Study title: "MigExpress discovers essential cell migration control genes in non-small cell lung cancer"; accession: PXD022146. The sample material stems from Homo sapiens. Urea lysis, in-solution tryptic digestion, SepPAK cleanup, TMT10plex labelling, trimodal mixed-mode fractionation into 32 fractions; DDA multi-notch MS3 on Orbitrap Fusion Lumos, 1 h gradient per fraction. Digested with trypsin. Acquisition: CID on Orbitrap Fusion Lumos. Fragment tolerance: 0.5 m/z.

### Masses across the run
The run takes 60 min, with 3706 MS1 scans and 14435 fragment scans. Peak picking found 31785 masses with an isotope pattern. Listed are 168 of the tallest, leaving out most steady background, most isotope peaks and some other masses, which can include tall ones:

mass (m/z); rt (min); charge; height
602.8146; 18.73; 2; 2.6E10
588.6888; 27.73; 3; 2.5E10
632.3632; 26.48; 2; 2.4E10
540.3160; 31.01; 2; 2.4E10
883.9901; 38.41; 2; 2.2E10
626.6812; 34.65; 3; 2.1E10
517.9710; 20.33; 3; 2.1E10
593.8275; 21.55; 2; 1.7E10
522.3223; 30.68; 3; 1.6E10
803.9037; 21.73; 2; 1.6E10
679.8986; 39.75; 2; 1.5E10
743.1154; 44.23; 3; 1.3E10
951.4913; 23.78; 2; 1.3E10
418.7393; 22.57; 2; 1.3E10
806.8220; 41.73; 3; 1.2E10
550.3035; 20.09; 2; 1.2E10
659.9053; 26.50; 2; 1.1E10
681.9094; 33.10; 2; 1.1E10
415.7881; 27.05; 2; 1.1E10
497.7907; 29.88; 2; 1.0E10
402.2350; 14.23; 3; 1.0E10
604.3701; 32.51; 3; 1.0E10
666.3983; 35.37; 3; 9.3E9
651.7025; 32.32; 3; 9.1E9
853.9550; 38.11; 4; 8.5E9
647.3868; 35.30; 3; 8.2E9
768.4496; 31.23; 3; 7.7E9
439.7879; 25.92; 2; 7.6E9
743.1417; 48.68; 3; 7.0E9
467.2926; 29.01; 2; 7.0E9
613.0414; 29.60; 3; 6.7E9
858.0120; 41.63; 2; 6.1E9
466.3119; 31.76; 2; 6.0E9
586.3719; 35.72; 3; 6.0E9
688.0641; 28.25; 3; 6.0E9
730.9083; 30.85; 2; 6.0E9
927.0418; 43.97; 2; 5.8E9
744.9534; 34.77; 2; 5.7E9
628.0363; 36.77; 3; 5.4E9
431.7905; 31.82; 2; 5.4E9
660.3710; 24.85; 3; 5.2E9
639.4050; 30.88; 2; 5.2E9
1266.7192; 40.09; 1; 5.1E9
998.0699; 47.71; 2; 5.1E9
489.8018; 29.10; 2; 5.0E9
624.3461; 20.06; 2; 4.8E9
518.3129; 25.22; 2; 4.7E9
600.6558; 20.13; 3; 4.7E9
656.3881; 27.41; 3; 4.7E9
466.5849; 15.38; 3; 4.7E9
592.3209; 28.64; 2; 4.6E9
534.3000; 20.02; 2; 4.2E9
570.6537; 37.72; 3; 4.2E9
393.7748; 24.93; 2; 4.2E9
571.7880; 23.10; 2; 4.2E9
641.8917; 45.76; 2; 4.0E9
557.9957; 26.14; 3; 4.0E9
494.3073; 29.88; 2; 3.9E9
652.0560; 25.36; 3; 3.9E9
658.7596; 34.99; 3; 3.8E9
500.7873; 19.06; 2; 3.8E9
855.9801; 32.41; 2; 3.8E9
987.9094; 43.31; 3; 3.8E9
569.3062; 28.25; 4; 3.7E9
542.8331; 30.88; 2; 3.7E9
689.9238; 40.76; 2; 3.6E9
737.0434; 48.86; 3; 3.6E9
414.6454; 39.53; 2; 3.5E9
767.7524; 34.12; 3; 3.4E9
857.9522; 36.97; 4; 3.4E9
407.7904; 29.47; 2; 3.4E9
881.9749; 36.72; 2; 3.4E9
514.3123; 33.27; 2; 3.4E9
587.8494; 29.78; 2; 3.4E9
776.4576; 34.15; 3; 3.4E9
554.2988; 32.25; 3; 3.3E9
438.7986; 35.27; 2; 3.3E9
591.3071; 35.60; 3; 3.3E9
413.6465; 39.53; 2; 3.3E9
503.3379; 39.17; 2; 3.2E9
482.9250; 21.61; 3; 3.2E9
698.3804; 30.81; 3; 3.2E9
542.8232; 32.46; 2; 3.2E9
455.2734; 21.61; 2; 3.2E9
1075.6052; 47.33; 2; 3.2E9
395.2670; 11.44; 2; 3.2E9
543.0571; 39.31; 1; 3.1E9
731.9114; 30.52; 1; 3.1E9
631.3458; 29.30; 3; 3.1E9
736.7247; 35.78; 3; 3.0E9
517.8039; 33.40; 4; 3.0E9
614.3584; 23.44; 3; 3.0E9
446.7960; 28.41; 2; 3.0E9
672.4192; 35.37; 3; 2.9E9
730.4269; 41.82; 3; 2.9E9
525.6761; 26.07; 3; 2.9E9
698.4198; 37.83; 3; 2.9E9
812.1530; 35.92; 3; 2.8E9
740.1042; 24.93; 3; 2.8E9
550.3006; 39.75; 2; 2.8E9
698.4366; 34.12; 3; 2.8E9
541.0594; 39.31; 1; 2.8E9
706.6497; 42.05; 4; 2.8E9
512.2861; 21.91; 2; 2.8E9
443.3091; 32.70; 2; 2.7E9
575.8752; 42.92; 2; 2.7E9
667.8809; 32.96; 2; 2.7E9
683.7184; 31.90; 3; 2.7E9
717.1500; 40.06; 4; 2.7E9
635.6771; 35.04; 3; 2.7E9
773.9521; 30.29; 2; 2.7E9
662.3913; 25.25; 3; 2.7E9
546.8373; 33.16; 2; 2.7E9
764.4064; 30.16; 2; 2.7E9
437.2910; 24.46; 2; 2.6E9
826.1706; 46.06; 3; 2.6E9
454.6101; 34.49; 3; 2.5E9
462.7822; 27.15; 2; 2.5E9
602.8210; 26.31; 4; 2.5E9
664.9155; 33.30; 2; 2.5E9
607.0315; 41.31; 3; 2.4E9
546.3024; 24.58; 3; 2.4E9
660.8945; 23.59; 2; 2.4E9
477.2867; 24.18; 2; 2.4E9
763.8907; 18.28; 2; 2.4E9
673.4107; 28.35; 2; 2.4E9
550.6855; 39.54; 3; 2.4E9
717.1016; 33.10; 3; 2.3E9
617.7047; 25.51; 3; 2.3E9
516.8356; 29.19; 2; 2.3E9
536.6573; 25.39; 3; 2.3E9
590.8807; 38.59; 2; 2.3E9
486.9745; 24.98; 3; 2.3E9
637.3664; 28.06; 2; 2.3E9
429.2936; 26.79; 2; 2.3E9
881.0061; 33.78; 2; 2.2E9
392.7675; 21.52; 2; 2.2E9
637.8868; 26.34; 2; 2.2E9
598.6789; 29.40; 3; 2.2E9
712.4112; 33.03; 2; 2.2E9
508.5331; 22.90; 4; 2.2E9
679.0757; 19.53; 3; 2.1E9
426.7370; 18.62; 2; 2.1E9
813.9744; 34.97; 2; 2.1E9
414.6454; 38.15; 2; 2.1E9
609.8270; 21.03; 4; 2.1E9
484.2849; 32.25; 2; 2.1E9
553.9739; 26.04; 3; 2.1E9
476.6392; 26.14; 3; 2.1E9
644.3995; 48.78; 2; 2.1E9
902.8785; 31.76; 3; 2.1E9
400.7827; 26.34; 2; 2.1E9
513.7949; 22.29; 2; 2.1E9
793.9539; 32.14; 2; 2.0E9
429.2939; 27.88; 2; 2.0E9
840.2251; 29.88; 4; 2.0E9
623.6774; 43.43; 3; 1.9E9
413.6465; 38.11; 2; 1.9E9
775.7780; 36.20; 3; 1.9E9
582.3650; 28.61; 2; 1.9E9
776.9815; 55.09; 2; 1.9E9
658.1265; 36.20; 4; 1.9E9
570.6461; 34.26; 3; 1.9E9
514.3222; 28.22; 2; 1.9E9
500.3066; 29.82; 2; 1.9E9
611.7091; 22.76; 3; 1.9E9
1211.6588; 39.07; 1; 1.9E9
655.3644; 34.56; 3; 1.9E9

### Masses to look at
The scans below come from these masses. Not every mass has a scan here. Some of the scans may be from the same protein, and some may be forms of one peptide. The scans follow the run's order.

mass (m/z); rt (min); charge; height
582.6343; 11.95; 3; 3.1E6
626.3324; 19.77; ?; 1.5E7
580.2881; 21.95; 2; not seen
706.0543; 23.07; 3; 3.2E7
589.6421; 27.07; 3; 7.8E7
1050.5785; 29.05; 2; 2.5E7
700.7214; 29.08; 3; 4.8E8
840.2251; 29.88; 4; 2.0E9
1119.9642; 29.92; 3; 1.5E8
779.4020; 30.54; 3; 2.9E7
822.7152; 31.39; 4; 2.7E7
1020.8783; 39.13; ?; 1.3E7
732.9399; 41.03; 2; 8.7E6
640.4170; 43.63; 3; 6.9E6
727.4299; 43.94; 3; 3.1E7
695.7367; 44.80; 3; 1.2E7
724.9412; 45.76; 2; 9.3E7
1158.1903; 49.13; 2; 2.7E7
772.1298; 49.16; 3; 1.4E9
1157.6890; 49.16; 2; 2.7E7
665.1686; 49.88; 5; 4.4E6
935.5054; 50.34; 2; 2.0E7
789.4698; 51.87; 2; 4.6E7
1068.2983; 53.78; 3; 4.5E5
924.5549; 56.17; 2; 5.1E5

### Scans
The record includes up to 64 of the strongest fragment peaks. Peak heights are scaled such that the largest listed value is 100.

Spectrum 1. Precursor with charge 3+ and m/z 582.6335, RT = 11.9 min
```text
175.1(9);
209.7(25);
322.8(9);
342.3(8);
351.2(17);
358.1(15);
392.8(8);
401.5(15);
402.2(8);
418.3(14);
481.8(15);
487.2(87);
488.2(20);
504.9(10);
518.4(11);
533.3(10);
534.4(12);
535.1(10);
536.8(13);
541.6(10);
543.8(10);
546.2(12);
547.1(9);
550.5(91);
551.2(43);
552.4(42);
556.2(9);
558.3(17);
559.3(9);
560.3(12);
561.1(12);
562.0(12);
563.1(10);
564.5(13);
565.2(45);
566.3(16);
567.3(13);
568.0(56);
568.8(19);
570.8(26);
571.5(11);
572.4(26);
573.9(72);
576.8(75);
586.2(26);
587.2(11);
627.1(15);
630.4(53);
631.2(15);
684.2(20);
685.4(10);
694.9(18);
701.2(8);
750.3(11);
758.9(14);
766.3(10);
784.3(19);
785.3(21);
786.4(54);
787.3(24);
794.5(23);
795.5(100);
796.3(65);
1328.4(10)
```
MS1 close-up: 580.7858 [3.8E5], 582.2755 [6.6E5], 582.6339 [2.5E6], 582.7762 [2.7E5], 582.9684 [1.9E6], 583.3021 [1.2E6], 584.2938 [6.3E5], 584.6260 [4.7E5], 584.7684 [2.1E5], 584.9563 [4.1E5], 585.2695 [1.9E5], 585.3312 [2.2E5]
Ranked matches:
  (+229.16)-QEVPTC(+57.02)TGPESRR: 99%
Peaks accounted for: 175.1 -> y1, 418.3 -> y3, 209.7 -> y3 2+, 322.8 -> y5 2+, 701.2 -> y6, 351.2 -> y6 2+, 401.5 -> y7 2+, 481.8 -> y8 2+, 630.4 -> y11 2+, 694.9 -> y12 2+, 358.1 -> b1, 487.2 -> b2, 586.2 -> b3, 784.3 -> b5, 1328.4 -> b10, 786.4 -> b12 2+, 627.1 -> y5-NH3, 766.3 -> b5-H2O, 558.3 -> a3, 392.8 -> y7-H2O 2+ or b5 2+, 576.8 -> precursor-H2O 3+, 488.2 -> b2 iso1, 587.2 -> b3 iso1

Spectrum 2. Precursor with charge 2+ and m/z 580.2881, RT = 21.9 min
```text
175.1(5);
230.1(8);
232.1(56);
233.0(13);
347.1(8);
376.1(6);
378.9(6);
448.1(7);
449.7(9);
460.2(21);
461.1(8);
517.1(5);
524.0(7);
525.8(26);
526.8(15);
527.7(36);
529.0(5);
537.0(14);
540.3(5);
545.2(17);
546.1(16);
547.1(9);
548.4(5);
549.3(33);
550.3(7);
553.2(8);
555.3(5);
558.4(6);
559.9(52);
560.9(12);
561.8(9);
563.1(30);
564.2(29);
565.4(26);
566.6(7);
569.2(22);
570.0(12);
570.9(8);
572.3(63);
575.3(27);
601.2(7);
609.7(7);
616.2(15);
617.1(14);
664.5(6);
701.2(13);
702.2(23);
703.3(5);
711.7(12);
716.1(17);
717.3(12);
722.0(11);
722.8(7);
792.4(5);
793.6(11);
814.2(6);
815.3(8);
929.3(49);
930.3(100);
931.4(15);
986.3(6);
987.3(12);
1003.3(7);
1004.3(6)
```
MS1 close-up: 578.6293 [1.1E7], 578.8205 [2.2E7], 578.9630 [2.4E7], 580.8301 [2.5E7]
Ranked matches: unidentified

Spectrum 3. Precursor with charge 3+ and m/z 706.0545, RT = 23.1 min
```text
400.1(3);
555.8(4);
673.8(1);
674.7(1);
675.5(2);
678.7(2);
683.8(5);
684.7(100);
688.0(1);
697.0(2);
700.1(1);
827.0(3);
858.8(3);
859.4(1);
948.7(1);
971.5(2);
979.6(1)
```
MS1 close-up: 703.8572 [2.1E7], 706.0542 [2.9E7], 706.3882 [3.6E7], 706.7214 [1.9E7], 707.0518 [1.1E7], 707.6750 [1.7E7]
Ranked matches:
  (+229.16)-LQSAM(+15.99)TEGGVVLREPQR: 60%
Peaks accounted for: 400.1 -> y3, 555.8 -> y10 2+, 858.8 -> b14 2+

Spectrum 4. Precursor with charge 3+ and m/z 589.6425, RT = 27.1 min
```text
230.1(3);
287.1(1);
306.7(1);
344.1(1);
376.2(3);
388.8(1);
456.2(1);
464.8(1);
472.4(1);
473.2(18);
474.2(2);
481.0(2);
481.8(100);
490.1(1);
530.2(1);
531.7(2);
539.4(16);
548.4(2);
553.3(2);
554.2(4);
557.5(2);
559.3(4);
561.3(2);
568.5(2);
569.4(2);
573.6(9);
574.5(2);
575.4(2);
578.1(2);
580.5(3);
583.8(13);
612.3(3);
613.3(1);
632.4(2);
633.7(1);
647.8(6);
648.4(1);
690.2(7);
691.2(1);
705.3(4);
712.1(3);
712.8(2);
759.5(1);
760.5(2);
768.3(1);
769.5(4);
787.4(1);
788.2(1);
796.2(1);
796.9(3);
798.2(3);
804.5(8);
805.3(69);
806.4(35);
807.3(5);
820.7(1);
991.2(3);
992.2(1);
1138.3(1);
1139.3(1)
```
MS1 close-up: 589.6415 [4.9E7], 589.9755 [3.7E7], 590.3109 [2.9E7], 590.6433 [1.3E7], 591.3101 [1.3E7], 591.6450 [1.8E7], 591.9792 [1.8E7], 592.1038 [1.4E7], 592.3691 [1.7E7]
Ranked matches:
  (+229.16)-NC(+57.02)GEDWFRPK(+229.16): 99%
Peaks accounted for: 376.2 -> y1, 473.2 -> y2, 481.8 -> y5 2+, 539.4 -> y6 2+, 632.4 -> y8 2+, 712.1 -> y9 2+, 561.3 -> b3, 690.2 -> b4, 805.3 -> b5, 991.2 -> b6, 647.8 -> b8 2+, 612.3 -> y3-NH3, 583.8 -> precursor-H2O 3+, 474.2 -> y2 iso1, 613.3 -> y3-NH3 iso1, 691.2 -> b4 iso1, 806.4 -> b5 iso1, 992.2 -> b6 iso1

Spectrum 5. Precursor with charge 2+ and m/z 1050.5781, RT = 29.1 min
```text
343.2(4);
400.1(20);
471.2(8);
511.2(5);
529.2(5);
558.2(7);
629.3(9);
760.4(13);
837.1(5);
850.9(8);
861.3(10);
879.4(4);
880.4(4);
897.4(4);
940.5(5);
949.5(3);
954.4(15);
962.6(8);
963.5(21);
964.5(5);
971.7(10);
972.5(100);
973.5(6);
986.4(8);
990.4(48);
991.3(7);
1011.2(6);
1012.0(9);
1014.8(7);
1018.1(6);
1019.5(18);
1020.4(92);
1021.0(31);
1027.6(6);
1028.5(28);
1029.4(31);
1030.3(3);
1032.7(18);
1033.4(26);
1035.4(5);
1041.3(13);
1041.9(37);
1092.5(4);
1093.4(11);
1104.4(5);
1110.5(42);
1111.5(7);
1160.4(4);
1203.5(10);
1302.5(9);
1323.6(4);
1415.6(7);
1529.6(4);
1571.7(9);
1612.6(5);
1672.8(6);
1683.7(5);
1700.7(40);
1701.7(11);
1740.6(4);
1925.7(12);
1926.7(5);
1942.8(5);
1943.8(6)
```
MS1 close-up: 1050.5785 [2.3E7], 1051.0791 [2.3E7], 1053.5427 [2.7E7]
Ranked matches:
  (+229.16)-LQSAMTEGGVVLREPQR: 99%
Peaks accounted for: 400.1 -> y3, 529.2 -> y4, 897.4 -> y7, 1110.5 -> y10, 343.2 -> b1, 471.2 -> b2, 558.2 -> b3, 629.3 -> b4, 760.4 -> b5, 861.3 -> b6, 990.4 -> b7, 1104.4 -> b9, 1203.5 -> b10, 1302.5 -> b11, 1415.6 -> b12, 1571.7 -> b13, 1700.7 -> b14, 850.9 -> b14 2+, 963.5 -> b16 2+, 511.2 -> y4-H2O, 1035.4 -> y9-H2O, 1092.5 -> y10-H2O, 1093.4 -> y10-NH3, 1323.6 -> y12-NH3, 1612.6 -> y15-NH3, 972.5 -> b7-H2O, 1029.4 -> b8-H2O, 1683.7 -> b14-NH3, 954.4 -> b16-H2O 2+, 1019.5 -> a8, 1672.8 -> a14, 1041.3 -> precursor-H2O 2+, 991.3 -> b7 iso1, 1030.3 -> b8-H2O iso1, 1111.5 -> y10 iso1, 1701.7 -> b14 iso1

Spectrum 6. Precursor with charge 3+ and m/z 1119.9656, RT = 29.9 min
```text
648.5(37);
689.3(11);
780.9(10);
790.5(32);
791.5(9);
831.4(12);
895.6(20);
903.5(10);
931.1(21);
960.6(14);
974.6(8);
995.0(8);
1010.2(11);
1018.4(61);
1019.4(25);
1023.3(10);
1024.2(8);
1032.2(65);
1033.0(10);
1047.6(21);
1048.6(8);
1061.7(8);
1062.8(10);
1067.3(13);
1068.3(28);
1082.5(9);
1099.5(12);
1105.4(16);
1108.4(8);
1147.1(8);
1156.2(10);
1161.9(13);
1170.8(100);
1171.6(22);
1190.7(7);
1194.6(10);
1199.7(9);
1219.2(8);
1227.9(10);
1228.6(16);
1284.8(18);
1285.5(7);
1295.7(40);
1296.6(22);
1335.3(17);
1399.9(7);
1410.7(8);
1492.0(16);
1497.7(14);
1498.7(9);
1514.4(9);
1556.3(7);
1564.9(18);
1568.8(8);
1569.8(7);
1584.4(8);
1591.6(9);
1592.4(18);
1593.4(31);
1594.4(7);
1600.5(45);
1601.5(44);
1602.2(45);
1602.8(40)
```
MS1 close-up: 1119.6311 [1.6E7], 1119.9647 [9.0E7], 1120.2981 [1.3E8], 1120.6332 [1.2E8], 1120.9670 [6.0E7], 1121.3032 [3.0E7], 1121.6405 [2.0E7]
Ranked matches:
  (+229.16)-TTQETIDK(+229.16)TANQASDTFSGIGK(+229.16)K(+229.16): 99%
Peaks accounted for: 790.5 -> y3, 960.6 -> y5, 1047.6 -> y6, 1194.6 -> y7, 1295.7 -> y8, 648.5 -> y8 2+, 1410.7 -> y9, 1497.7 -> y10, 1568.8 -> y11, 1170.8 -> y16 2+, 780.9 -> y16 3+, 1335.3 -> y19 2+, 1399.9 -> y20 2+, 1514.4 -> y22 2+, 1010.2 -> y22 3+, 689.3 -> b4, 1018.4 -> b7, 831.4 -> b11 2+, 895.6 -> b12 2+, 931.1 -> b13 2+, 974.6 -> b14 2+, 1032.2 -> b15 2+, 1082.5 -> b16 2+, 1156.2 -> b17 2+, 1199.7 -> b18 2+, 1492.0 -> b22 2+, 995.0 -> b22 3+, 1147.1 -> b17-H2O 2+, 1190.7 -> b18-H2O 2+, 903.5 -> y4 or b6, 1219.2 -> b19-H2O 2+ or y17-H2O 2+, 1227.9 -> b19 2+ or y17 2+, 1284.8 -> y18 2+ or b20 2+, 791.5 -> y3 iso1, 1019.4 -> b7 iso1, 1048.6 -> y6 iso1, 1296.6 -> y8 iso1, 1498.7 -> y10 iso1, 1569.8 -> y11 iso1

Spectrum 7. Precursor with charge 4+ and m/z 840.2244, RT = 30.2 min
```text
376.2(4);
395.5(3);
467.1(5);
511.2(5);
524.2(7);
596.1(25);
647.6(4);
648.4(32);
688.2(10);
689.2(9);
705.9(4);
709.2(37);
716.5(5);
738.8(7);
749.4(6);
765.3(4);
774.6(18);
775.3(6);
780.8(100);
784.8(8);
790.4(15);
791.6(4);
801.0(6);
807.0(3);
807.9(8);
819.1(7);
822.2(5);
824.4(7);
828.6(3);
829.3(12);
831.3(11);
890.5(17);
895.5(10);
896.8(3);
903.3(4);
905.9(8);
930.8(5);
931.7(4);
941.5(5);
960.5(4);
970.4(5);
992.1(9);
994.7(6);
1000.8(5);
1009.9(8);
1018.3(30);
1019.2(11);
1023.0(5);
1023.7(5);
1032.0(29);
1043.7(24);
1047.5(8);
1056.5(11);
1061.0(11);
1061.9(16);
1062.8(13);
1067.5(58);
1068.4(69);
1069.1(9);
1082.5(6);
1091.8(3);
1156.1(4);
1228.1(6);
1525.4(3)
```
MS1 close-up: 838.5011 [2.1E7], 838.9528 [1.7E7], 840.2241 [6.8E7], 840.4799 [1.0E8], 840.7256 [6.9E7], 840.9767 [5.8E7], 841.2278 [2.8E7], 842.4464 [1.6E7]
Same neutral mass as scan 6, in a different charge state and at about the same time. The peaks in common include that scan's b15 2+, b16 2+, b17 2+, y3, y5, y6, y8 2+ and y16 3+.
Ranked matches:
  (+229.16)-TTQETIDK(+229.16)TANQASDTFSGIGK(+229.16)K(+229.16): 99%
Peaks accounted for: 376.2 -> y1, 790.4 -> y3, 960.5 -> y5, 1047.5 -> y6, 524.2 -> y6 2+, 648.4 -> y8 2+, 705.9 -> y9 2+, 749.4 -> y10 2+, 784.8 -> y11 2+, 905.9 -> y13 2+, 941.5 -> y14 2+, 992.1 -> y15 2+, 780.8 -> y16 3+, 890.5 -> y19 3+, 903.3 -> b6, 1018.3 -> b7, 688.2 -> b8 2+, 738.8 -> b9 2+, 831.3 -> b11 2+, 895.5 -> b12 2+, 930.8 -> b13 2+, 1032.0 -> b15 2+, 1082.5 -> b16 2+, 1156.1 -> b17 2+, 896.8 -> y13-H2O 2+, 1023.0 -> b15-H2O 2+, 774.6 -> b10 2+ or y16-H2O 3+, 1019.2 -> b7 iso1

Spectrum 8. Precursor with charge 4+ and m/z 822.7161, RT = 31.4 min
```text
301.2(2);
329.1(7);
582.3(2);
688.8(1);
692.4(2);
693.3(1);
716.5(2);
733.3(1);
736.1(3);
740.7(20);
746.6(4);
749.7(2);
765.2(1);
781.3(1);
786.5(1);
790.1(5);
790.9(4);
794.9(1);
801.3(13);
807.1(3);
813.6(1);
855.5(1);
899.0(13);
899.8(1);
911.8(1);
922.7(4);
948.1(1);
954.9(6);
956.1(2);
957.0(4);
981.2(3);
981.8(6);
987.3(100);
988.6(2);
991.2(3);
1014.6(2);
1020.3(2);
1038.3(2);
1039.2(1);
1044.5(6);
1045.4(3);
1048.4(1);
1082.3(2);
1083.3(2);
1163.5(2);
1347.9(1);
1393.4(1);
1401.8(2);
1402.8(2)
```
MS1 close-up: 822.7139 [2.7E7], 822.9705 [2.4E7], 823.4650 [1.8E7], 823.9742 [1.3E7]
Ranked matches:
  (+229.16)-VPPAPVNK(+229.16)DDFALVQRPGPGLSQEAAR: 99%
Peaks accounted for: 1082.3 -> y11, 957.0 -> y18 2+, 922.7 -> y24 3+, 954.9 -> y25 3+, 987.3 -> y26 3+, 329.1 -> b1, 746.6 -> b10 2+, 736.1 -> b16 3+, 991.2 -> b24 3+, 899.0 -> y17 2+ or y23 3+, 1083.3 -> y11 iso1

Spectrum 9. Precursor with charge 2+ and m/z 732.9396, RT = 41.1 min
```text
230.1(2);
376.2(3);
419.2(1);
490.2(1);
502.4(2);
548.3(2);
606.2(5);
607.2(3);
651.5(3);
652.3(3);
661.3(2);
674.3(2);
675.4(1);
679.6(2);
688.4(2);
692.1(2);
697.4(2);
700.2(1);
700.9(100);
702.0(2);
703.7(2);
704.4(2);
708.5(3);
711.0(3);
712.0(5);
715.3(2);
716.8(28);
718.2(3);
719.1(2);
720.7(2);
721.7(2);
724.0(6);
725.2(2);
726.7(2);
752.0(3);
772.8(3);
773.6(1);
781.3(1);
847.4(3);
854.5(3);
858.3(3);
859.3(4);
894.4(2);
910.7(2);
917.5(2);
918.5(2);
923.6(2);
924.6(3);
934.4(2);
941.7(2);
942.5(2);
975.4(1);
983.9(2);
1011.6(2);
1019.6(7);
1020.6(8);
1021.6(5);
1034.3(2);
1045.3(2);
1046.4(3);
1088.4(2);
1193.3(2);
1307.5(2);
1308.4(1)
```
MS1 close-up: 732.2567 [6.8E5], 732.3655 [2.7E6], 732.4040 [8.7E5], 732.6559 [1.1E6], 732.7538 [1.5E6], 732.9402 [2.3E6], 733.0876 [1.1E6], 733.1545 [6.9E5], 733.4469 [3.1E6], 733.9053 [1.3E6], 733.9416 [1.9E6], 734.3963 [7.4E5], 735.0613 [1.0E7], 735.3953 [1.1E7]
Ranked matches:
  (+229.16)-M(+15.99)LQWLATK(+229.16): 90%
Peaks accounted for: 376.2 -> y1, 548.3 -> y3, 661.3 -> y4, 847.4 -> y5, 917.5 -> b5, 724.0 -> precursor-H2O 2+

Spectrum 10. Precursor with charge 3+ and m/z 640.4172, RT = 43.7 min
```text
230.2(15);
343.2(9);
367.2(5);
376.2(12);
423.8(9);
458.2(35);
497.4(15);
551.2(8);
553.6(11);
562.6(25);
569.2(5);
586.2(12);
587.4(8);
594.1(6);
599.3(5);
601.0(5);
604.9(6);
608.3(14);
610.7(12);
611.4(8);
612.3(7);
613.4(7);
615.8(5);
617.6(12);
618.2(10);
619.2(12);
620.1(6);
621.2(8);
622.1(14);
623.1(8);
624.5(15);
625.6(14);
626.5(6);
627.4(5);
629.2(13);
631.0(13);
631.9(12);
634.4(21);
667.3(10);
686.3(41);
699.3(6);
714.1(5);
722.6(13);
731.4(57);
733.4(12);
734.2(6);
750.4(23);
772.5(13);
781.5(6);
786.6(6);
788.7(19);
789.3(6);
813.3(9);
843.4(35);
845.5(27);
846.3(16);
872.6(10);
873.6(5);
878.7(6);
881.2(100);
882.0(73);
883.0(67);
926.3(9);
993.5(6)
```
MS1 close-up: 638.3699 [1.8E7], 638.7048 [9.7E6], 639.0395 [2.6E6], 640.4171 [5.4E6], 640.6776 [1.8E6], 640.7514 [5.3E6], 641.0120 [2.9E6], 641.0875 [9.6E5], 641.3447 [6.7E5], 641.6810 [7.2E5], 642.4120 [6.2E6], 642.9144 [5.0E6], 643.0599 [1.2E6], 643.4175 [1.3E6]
Ranked matches:
  (+229.16)-LDQINLFLK(+229.16)K(+229.16): 99%
Peaks accounted for: 376.2 -> y1, 733.4 -> y2, 423.8 -> y3 2+, 497.4 -> y4 2+, 667.3 -> y7 2+, 731.4 -> y8 2+, 789.3 -> y9 2+, 343.2 -> b1, 458.2 -> b2, 586.2 -> b3, 699.3 -> b4, 813.3 -> b5, 594.1 -> b8 2+, 772.5 -> b9 2+, 569.2 -> b3-NH3, 634.4 -> precursor-H2O 3+, 734.2 -> y2 iso1

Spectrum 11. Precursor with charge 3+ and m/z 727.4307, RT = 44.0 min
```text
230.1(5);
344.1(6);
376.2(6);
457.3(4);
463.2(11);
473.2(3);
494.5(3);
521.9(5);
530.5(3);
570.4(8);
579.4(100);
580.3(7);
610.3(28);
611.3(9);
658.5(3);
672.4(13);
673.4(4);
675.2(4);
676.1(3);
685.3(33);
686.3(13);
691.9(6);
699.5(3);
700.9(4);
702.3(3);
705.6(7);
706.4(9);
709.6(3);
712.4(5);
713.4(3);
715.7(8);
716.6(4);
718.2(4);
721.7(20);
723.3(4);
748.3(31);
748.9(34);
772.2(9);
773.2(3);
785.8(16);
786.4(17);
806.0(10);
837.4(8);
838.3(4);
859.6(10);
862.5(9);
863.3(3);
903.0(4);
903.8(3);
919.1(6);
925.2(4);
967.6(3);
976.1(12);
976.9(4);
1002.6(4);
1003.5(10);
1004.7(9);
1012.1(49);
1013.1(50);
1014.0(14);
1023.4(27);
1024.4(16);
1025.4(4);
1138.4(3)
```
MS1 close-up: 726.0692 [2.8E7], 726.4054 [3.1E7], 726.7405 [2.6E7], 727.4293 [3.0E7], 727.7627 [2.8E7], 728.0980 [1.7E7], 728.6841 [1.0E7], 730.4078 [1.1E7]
Ranked matches:
  (+229.16)-NLLDK(+229.16)DWNIFSK(+229.16): 99%
Peaks accounted for: 376.2 -> y1, 463.2 -> y2, 610.3 -> y3, 723.3 -> y4, 837.4 -> y5, 1023.4 -> y6, 748.9 -> y8 2+, 806.0 -> y9 2+, 862.5 -> y10 2+, 919.1 -> y11 2+, 344.1 -> b1, 457.3 -> b2, 685.3 -> b4, 521.9 -> b5 2+, 579.4 -> b6 2+, 672.4 -> b7 2+, 786.4 -> b9 2+, 859.6 -> b10 2+, 903.0 -> b11 2+, 706.4 -> y4-NH3, 721.7 -> precursor-H2O 3+, 611.3 -> y3 iso1, 686.3 -> b4 iso1, 838.3 -> y5 iso1, 1024.4 -> y6 iso1

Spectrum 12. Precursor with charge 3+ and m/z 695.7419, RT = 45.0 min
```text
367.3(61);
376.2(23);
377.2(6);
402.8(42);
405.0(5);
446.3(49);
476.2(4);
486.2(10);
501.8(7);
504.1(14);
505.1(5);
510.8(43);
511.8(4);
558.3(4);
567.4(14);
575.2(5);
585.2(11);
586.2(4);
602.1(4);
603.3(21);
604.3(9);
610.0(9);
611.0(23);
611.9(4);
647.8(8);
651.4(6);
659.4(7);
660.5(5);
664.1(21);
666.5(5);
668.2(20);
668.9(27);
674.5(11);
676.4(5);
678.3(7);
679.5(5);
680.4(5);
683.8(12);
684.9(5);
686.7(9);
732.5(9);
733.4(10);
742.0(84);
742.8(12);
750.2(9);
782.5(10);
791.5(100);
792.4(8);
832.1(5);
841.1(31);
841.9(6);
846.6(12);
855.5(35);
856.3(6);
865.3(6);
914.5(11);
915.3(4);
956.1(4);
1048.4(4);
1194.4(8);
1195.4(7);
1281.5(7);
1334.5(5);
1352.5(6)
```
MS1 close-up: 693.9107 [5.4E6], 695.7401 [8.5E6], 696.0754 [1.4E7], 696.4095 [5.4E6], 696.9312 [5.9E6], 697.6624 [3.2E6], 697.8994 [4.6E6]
Ranked matches:
  GSIFVVFDSIESAK(+229.16)K(+229.16): 99%
Peaks accounted for: 376.2 -> y1, 733.4 -> y2, 402.8 -> y3 2+, 510.8 -> y5 2+, 567.4 -> y6 2+, 611.0 -> y7 2+, 668.9 -> y8 2+, 742.0 -> y9 2+, 791.5 -> y10 2+, 841.1 -> y11 2+, 914.5 -> y12 2+, 610.0 -> y12 3+, 647.8 -> y13 3+, 405.0 -> b4, 504.1 -> b5, 603.3 -> b6, 750.2 -> b7, 865.3 -> b8, 1194.4 -> b11, 1281.5 -> b12, 1352.5 -> b13, 855.5 -> b14 2+, 782.5 -> y10-H2O 2+, 486.2 -> b5-H2O, 585.2 -> b6-H2O, 846.6 -> b14-H2O 2+, 446.3 -> y4 2+ or y8 3+, 377.2 -> y1 iso1, 505.1 -> b5 iso1, 586.2 -> b6-H2O iso1, 604.3 -> b6 iso1, 1195.4 -> b11 iso1

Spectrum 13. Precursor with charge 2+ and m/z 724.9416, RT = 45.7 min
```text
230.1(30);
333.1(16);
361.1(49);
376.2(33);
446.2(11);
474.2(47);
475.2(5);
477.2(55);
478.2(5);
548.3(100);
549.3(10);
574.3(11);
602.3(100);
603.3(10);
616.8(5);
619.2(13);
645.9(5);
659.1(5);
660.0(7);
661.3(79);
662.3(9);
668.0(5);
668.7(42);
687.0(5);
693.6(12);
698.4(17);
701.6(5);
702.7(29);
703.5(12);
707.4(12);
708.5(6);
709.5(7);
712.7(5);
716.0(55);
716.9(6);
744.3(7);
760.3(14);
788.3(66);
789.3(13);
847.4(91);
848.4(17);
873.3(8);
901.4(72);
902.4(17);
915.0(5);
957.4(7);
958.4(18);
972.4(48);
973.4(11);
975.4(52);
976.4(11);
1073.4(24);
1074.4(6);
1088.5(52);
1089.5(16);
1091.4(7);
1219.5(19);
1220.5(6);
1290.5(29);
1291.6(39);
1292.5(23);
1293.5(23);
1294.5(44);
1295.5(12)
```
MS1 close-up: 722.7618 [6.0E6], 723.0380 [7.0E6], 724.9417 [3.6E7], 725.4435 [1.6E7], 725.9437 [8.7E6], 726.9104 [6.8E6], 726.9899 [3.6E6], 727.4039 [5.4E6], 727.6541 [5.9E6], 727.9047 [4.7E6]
Against scan 9, the neutral mass is about 16.00 Da lighter. Shared peaks include that scan's y1, y3, y4 and y5. Shifted by that mass: that scan's b5 to 901.4.
Ranked matches:
  (+229.16)-MLQWLATK(+229.16): 99%
Peaks accounted for: 376.2 -> y1, 477.2 -> y2, 548.3 -> y3, 661.3 -> y4, 847.4 -> y5, 975.4 -> y6, 1088.5 -> y7, 361.1 -> b1, 474.2 -> b2, 602.3 -> b3, 788.3 -> b4, 901.4 -> b5, 972.4 -> b6, 1073.4 -> b7, 957.4 -> y6-H2O, 958.4 -> y6-NH3, 333.1 -> a1, 446.2 -> a2, 574.3 -> a3, 760.3 -> a4, 873.3 -> a5, 716.0 -> precursor-H2O 2+, 475.2 -> b2 iso1, 478.2 -> y2 iso1, 549.3 -> y3 iso1, 603.3 -> b3 iso1, 662.3 -> y4 iso1, 789.3 -> b4 iso1, 848.4 -> y5 iso1, 902.4 -> b5 iso1, 973.4 -> b6 iso1, 976.4 -> y6 iso1, 1074.4 -> b7 iso1, 1089.5 -> y7 iso1

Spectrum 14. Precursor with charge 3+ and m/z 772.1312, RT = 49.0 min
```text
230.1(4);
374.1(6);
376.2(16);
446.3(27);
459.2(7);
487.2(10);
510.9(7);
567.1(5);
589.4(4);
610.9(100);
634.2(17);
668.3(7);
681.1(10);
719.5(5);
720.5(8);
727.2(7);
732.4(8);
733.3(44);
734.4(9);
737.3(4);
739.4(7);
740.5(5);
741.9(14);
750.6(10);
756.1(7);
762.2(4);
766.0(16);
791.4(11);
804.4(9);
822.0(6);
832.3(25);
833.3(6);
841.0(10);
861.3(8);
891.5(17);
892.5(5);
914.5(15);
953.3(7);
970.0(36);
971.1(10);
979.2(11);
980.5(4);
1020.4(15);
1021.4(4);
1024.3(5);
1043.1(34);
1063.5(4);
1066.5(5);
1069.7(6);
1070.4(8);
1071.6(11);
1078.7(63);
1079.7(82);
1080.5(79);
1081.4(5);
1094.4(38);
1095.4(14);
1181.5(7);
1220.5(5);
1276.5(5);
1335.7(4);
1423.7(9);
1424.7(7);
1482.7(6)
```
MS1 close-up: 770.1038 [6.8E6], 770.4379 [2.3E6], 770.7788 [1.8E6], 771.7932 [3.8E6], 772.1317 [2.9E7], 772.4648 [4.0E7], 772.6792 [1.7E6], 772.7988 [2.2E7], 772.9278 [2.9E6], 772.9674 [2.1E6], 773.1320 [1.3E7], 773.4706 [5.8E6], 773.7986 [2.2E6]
Compared with scan 12, this peptide measures about 229.17 Da heavier. The peaks in common include scan 12's y1, y5 2+, y7 2+, y9 2+, y11 2+ and y12 2+. Moved by the same mass, divided by the ion's charge: scan 12's b4 to 634.2, b6 to 832.3, b8 to 1094.4, b11 to 1423.7, b14 2+ to 970.0.
Ranked matches:
  (+229.16)-GSIFVVFDSIESAK(+229.16)K(+229.16): 99%
Peaks accounted for: 376.2 -> y1, 804.4 -> y3, 891.5 -> y4, 446.3 -> y4 2+, 1020.4 -> y5, 510.9 -> y5 2+, 1220.5 -> y7, 610.9 -> y7 2+, 1335.7 -> y8, 668.3 -> y8 2+, 1482.7 -> y9, 741.9 -> y9 2+, 841.0 -> y11 2+, 914.5 -> y12 2+, 374.1 -> b2, 487.2 -> b3, 634.2 -> b4, 832.3 -> b6, 1094.4 -> b8, 1181.5 -> b9, 1423.7 -> b11, 970.0 -> b14 2+, 1276.5 -> b10-H2O, 459.2 -> a3, 733.3 -> b5 or y2, 791.4 -> b13 2+ or y10 2+, 766.0 -> precursor-H2O 3+, 833.3 -> b6 iso1, 892.5 -> y4 iso1, 1021.4 -> y5 iso1, 1095.4 -> b8 iso1, 1424.7 -> b11 iso1

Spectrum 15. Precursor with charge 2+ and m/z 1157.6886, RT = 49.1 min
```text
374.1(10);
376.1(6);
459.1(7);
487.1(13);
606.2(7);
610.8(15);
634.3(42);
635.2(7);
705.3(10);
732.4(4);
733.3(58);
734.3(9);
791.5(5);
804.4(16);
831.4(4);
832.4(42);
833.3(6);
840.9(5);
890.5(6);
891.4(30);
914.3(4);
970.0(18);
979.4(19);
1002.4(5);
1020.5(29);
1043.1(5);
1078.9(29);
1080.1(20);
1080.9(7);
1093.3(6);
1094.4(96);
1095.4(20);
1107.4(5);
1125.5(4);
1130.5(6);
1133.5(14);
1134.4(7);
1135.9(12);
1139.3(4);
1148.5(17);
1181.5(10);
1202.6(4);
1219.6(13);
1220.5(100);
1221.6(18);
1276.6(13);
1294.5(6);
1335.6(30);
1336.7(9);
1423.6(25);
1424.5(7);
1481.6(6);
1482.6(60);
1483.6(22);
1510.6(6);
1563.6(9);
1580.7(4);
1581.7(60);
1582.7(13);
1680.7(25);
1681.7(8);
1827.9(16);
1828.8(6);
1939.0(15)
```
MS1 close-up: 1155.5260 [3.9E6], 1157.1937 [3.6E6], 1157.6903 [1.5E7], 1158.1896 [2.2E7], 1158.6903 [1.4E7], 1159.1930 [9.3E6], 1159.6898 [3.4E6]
Same neutral mass as scan 14, at another charge and at about the same time. Recurring here: scan 14's y4, y5, y7, y7 2+, y8, y9, y11 2+ and y12 2+.
Ranked matches:
  (+229.16)-GSIFVVFDSIESAK(+229.16)K(+229.16): 99%
Peaks accounted for: 376.1 -> y1, 804.4 -> y3, 891.4 -> y4, 1020.5 -> y5, 1133.5 -> y6, 1220.5 -> y7, 610.8 -> y7 2+, 1335.6 -> y8, 1482.6 -> y9, 1581.7 -> y10, 791.5 -> y10 2+, 1680.7 -> y11, 840.9 -> y11 2+, 1827.9 -> y12, 914.3 -> y12 2+, 374.1 -> b2, 487.1 -> b3, 634.3 -> b4, 832.4 -> b6, 979.4 -> b7, 1094.4 -> b8, 1181.5 -> b9, 1294.5 -> b10, 1423.6 -> b11, 1510.6 -> b12, 1939.0 -> b14, 970.0 -> b14 2+, 1002.4 -> y5-H2O, 1202.6 -> y7-H2O, 1276.6 -> b10-H2O, 1563.6 -> b13-H2O, 459.1 -> a3, 606.2 -> a4, 705.3 -> a5, 733.3 -> b5 or y2, 1148.5 -> precursor-H2O 2+, 635.2 -> b4 iso1, 833.3 -> b6 iso1, 1095.4 -> b8 iso1, 1134.4 -> y6 iso1, 1221.6 -> y7 iso1, 1336.7 -> y8 iso1, 1424.5 -> b11 iso1, 1483.6 -> y9 iso1, 1582.7 -> y10 iso1, 1681.7 -> y11 iso1, 1828.8 -> y12 iso1

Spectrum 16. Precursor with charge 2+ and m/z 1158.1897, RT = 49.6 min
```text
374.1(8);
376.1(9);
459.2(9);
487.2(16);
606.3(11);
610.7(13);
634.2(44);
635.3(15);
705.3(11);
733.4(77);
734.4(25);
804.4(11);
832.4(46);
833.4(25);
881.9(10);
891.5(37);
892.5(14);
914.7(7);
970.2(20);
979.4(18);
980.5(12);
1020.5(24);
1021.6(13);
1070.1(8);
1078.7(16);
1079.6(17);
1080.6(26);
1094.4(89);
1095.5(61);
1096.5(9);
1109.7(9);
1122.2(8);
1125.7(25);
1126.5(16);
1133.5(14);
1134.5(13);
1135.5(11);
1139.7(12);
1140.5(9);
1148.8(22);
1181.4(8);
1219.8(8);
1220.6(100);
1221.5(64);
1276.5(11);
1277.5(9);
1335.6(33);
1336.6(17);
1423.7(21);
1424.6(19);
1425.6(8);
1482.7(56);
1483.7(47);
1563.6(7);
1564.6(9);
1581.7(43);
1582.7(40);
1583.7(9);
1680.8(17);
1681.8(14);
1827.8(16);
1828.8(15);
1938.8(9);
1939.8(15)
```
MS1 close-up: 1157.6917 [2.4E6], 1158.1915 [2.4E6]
Ranked matches:
  (+229.16)-GSIFVVFDSIESAK(+229.16)K(+229.16) picked at isotope +1: 99%
Peaks accounted for: 376.1 -> y1, 733.4 -> y2, 804.4 -> y3, 891.5 -> y4, 1020.5 -> y5, 1133.5 -> y6, 1220.6 -> y7, 610.7 -> y7 2+, 1335.6 -> y8, 1482.7 -> y9, 1581.7 -> y10, 1680.8 -> y11, 1827.8 -> y12, 914.7 -> y12 2+, 374.1 -> b2, 487.2 -> b3, 634.2 -> b4, 832.4 -> b6, 979.4 -> b7, 1094.4 -> b8, 1181.4 -> b9, 1423.7 -> b11, 1938.8 -> b14, 1276.5 -> b10-H2O, 1563.6 -> b13-H2O, 459.2 -> a3, 606.3 -> a4, 705.3 -> a5, 1148.8 -> precursor-H2O 2+, 635.3 -> b4 iso1, 734.4 -> y2 iso1, 833.4 -> b6 iso1, 892.5 -> y4 iso1, 980.5 -> b7 iso1, 1021.6 -> y5 iso1, 1095.5 -> b8 iso1, 1221.5 -> y7 iso1, 1277.5 -> b10-H2O iso1, 1336.6 -> y8 iso1, 1424.6 -> b11 iso1, 1483.7 -> y9 iso1, 1582.7 -> y10 iso1, 1681.8 -> y11 iso1, 1828.8 -> y12 iso1

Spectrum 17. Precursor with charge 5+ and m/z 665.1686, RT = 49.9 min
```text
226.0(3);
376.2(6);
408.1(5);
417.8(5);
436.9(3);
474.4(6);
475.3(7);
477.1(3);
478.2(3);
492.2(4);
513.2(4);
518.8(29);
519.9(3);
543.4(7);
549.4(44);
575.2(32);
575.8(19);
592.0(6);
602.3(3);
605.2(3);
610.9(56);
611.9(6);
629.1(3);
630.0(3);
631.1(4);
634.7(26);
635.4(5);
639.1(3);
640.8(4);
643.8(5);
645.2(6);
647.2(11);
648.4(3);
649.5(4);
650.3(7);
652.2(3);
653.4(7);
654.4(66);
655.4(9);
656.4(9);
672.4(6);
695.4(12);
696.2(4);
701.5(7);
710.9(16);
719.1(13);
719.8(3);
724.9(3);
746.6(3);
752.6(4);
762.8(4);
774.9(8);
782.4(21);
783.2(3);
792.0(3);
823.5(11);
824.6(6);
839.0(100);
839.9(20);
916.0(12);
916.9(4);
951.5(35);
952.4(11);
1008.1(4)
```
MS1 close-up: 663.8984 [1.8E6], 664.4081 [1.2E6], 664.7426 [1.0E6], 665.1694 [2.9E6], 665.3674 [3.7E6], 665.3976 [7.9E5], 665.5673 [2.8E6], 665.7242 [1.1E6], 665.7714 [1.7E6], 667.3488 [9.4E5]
Ranked matches: no reliable match

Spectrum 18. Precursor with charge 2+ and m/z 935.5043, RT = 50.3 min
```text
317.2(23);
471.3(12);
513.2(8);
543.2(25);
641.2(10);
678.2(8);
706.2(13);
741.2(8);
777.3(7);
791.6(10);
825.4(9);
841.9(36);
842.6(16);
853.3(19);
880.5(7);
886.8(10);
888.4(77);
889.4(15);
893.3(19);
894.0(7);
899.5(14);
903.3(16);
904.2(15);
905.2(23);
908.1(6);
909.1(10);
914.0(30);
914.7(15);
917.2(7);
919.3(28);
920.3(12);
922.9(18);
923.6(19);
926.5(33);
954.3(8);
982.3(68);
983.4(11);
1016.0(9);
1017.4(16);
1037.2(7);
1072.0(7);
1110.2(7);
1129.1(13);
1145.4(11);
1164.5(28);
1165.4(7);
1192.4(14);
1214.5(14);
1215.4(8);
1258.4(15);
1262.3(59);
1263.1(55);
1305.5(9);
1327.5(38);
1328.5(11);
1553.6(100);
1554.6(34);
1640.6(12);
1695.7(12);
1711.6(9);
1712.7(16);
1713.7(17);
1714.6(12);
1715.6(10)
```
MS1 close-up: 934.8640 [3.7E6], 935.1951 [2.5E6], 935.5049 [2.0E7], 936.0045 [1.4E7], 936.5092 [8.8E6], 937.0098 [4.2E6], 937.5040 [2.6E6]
Ranked matches:
  (+229.16)-SPEYFEPILNYLR: 99%
Peaks accounted for: 678.2 -> y5, 888.4 -> y7, 1017.4 -> y8, 1164.5 -> y9, 1327.5 -> y10, 1553.6 -> y12, 777.3 -> y12 2+, 317.2 -> b1, 543.2 -> b3, 706.2 -> b4, 853.3 -> b5, 982.3 -> b6, 1192.4 -> b8, 1305.5 -> b9, 1695.7 -> b12, 825.4 -> a5, 954.3 -> a6, 926.5 -> precursor-H2O 2+, 889.4 -> y7 iso1, 983.4 -> b6 iso1, 1165.4 -> y9 iso1, 1328.5 -> y10 iso1, 1554.6 -> y12 iso1

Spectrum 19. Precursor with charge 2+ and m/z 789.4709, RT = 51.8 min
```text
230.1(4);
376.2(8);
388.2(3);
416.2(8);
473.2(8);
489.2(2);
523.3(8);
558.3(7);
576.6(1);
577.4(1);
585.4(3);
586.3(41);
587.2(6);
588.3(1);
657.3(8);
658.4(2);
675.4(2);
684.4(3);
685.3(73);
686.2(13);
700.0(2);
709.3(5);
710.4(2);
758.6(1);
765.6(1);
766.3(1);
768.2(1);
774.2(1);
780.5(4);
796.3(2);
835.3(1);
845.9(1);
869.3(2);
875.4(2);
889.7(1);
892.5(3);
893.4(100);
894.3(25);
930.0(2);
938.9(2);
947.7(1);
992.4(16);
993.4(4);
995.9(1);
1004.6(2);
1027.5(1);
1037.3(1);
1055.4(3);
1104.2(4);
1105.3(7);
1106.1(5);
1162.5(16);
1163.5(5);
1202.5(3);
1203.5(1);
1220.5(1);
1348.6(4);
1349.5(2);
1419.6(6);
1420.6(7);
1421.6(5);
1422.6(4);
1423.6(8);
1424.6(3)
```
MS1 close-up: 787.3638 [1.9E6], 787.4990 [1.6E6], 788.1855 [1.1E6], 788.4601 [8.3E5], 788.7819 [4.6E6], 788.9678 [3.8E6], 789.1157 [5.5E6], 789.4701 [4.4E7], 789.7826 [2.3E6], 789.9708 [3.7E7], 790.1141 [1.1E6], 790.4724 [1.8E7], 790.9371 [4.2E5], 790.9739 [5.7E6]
Ranked matches:
  (+229.16)-WGLVPSWFK(+229.16): 99%
Peaks accounted for: 376.2 -> y1, 523.3 -> y2, 709.3 -> y3, 796.3 -> y4, 893.4 -> y5, 992.4 -> y6, 1162.5 -> y8, 416.2 -> b1, 473.2 -> b2, 586.3 -> b3, 685.3 -> b4, 869.3 -> b6, 1055.4 -> b7, 1202.5 -> b8, 875.4 -> y5-H2O, 388.2 -> a1, 558.3 -> a3, 657.3 -> a4, 780.5 -> precursor-H2O 2+, 587.2 -> b3 iso1, 686.2 -> b4 iso1, 710.4 -> y3 iso1, 894.3 -> y5 iso1, 993.4 -> y6 iso1, 1163.5 -> y8 iso1, 1203.5 -> b8 iso1

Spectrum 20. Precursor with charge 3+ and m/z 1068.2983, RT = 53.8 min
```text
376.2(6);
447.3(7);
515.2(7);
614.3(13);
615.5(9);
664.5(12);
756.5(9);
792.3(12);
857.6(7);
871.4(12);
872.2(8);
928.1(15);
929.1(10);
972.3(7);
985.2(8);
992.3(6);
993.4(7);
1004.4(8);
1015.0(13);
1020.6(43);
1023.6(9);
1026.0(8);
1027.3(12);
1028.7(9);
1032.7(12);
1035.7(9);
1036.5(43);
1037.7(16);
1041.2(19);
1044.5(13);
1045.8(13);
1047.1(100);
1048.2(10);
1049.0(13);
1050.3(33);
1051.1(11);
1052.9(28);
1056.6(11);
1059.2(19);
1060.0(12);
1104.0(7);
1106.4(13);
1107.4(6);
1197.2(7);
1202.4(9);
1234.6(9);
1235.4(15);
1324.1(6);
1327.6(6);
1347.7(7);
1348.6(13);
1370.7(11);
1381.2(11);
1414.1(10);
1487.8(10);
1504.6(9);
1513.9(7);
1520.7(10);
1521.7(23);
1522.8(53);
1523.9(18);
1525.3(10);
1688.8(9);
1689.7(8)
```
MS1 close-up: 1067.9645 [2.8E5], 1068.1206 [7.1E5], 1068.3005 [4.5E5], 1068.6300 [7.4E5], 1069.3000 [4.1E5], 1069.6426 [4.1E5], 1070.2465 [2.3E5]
Ranked matches:
  (+229.16)-NVIAETIK(+229.16)GQTGAILQDTVESLSK(+229.16): 90%
Peaks accounted for: 376.2 -> y1, 792.3 -> y5, 992.3 -> y7, 1235.4 -> y9, 1348.6 -> y10, 1324.1 -> y21 2+, 1381.2 -> y22 2+, 756.5 -> b5, 857.6 -> b6, 1327.6 -> b8, 664.5 -> b8 2+, 871.4 -> b13 2+, 928.1 -> b14 2+, 1049.0 -> b16 2+, 1106.4 -> b17 2+, 1370.7 -> b22 2+, 1414.1 -> b23 2+, 1197.2 -> b19-H2O 2+

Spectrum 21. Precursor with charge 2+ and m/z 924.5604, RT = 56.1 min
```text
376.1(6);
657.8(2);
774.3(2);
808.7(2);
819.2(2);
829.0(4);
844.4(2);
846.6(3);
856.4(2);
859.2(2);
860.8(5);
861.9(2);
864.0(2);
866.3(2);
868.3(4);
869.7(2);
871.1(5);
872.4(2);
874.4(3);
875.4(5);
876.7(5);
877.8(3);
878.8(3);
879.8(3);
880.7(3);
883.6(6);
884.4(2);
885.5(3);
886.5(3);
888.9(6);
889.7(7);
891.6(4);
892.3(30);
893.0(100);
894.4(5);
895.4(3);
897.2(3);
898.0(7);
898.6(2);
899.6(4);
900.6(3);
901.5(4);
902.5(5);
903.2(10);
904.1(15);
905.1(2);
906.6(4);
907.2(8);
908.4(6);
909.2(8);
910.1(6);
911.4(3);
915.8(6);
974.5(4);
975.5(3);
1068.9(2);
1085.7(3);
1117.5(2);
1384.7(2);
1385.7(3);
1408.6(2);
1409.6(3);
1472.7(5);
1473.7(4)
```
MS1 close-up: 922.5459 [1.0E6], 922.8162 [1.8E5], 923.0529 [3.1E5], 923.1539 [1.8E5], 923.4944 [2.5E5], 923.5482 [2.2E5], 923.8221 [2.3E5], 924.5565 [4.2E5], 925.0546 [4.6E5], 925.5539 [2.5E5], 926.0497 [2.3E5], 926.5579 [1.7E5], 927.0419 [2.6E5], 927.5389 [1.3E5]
Ranked matches:
  (+229.16)-M(+15.99)SPLSIVTALVDK(+229.16): 50%
Peaks accounted for: 376.1 -> y1, 774.3 -> y5, 875.4 -> y6, 974.5 -> y7, 1384.7 -> y11, 874.4 -> b6, 1472.7 -> b12, 856.4 -> b6-H2O, 1117.5 -> a9, 975.5 -> y7 iso1, 1473.7 -> b12 iso1

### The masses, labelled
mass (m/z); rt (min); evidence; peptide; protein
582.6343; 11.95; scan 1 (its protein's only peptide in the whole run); (+229.16)-QEVPTC(+57.02)TGPESRR; FAM120B (rests on one peptide)
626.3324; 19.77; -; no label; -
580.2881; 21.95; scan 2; no label; -
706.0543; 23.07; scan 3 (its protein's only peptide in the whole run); (+229.16)-LQSAM(+15.99)TEGGVVLREPQR (uncertain); MRPL18, if the peptide is right (rests on one peptide)
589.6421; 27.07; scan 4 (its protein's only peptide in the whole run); (+229.16)-NC(+57.02)GEDWFRPK(+229.16); MAD2L1BP (rests on one peptide)
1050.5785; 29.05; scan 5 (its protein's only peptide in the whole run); (+229.16)-LQSAMTEGGVVLREPQR; MRPL18 (rests on one peptide)
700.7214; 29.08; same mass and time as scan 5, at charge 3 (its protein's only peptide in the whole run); (+229.16)-LQSAMTEGGVVLREPQR; MRPL18 (rests on one peptide)
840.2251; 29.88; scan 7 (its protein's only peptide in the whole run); (+229.16)-TTQETIDK(+229.16)TANQASDTFSGIGK(+229.16)K(+229.16); ADIRF (rests on one peptide)
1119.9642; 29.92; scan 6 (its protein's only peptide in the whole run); (+229.16)-TTQETIDK(+229.16)TANQASDTFSGIGK(+229.16)K(+229.16); ADIRF (rests on one peptide)
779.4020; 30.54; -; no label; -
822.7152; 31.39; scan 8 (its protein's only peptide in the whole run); (+229.16)-VPPAPVNK(+229.16)DDFALVQRPGPGLSQEAAR; CC2D1A (rests on one peptide)
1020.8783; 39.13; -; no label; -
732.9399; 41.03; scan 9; (+229.16)-M(+15.99)LQWLATK(+229.16); HMCES
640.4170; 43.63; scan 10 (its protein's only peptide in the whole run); (+229.16)-LDQINLFLK(+229.16)K(+229.16); VPS13B (rests on one peptide)
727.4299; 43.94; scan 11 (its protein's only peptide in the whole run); (+229.16)-NLLDK(+229.16)DWNIFSK(+229.16); CSF1 (rests on one peptide)
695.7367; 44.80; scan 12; GSIFVVFDSIESAK(+229.16)K(+229.16); SSB
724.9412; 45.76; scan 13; (+229.16)-MLQWLATK(+229.16); HMCES
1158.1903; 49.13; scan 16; (+229.16)-GSIFVVFDSIESAK(+229.16)K(+229.16) picked at isotope +1; SSB
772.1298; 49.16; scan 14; (+229.16)-GSIFVVFDSIESAK(+229.16)K(+229.16); SSB
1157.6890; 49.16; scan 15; (+229.16)-GSIFVVFDSIESAK(+229.16)K(+229.16); SSB
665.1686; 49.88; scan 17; no label; -
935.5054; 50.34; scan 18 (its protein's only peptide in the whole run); (+229.16)-SPEYFEPILNYLR; KCTD9 (rests on one peptide)
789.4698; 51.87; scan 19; (+229.16)-WGLVPSWFK(+229.16); HMCES
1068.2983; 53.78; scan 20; (+229.16)-NVIAETIK(+229.16)GQTGAILQDTVESLSK(+229.16); BCL2L15
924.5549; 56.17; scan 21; (+229.16)-M(+15.99)SPLSIVTALVDK(+229.16) (uncertain); ACOT9, if the peptide is right

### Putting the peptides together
- Scans 9, 13 and 19: 2 peptides of Abasic site processing protein HMCES (HMCES, Q96FZ2). These scans cover residues 75-83 and 287-294 of its 354 residues.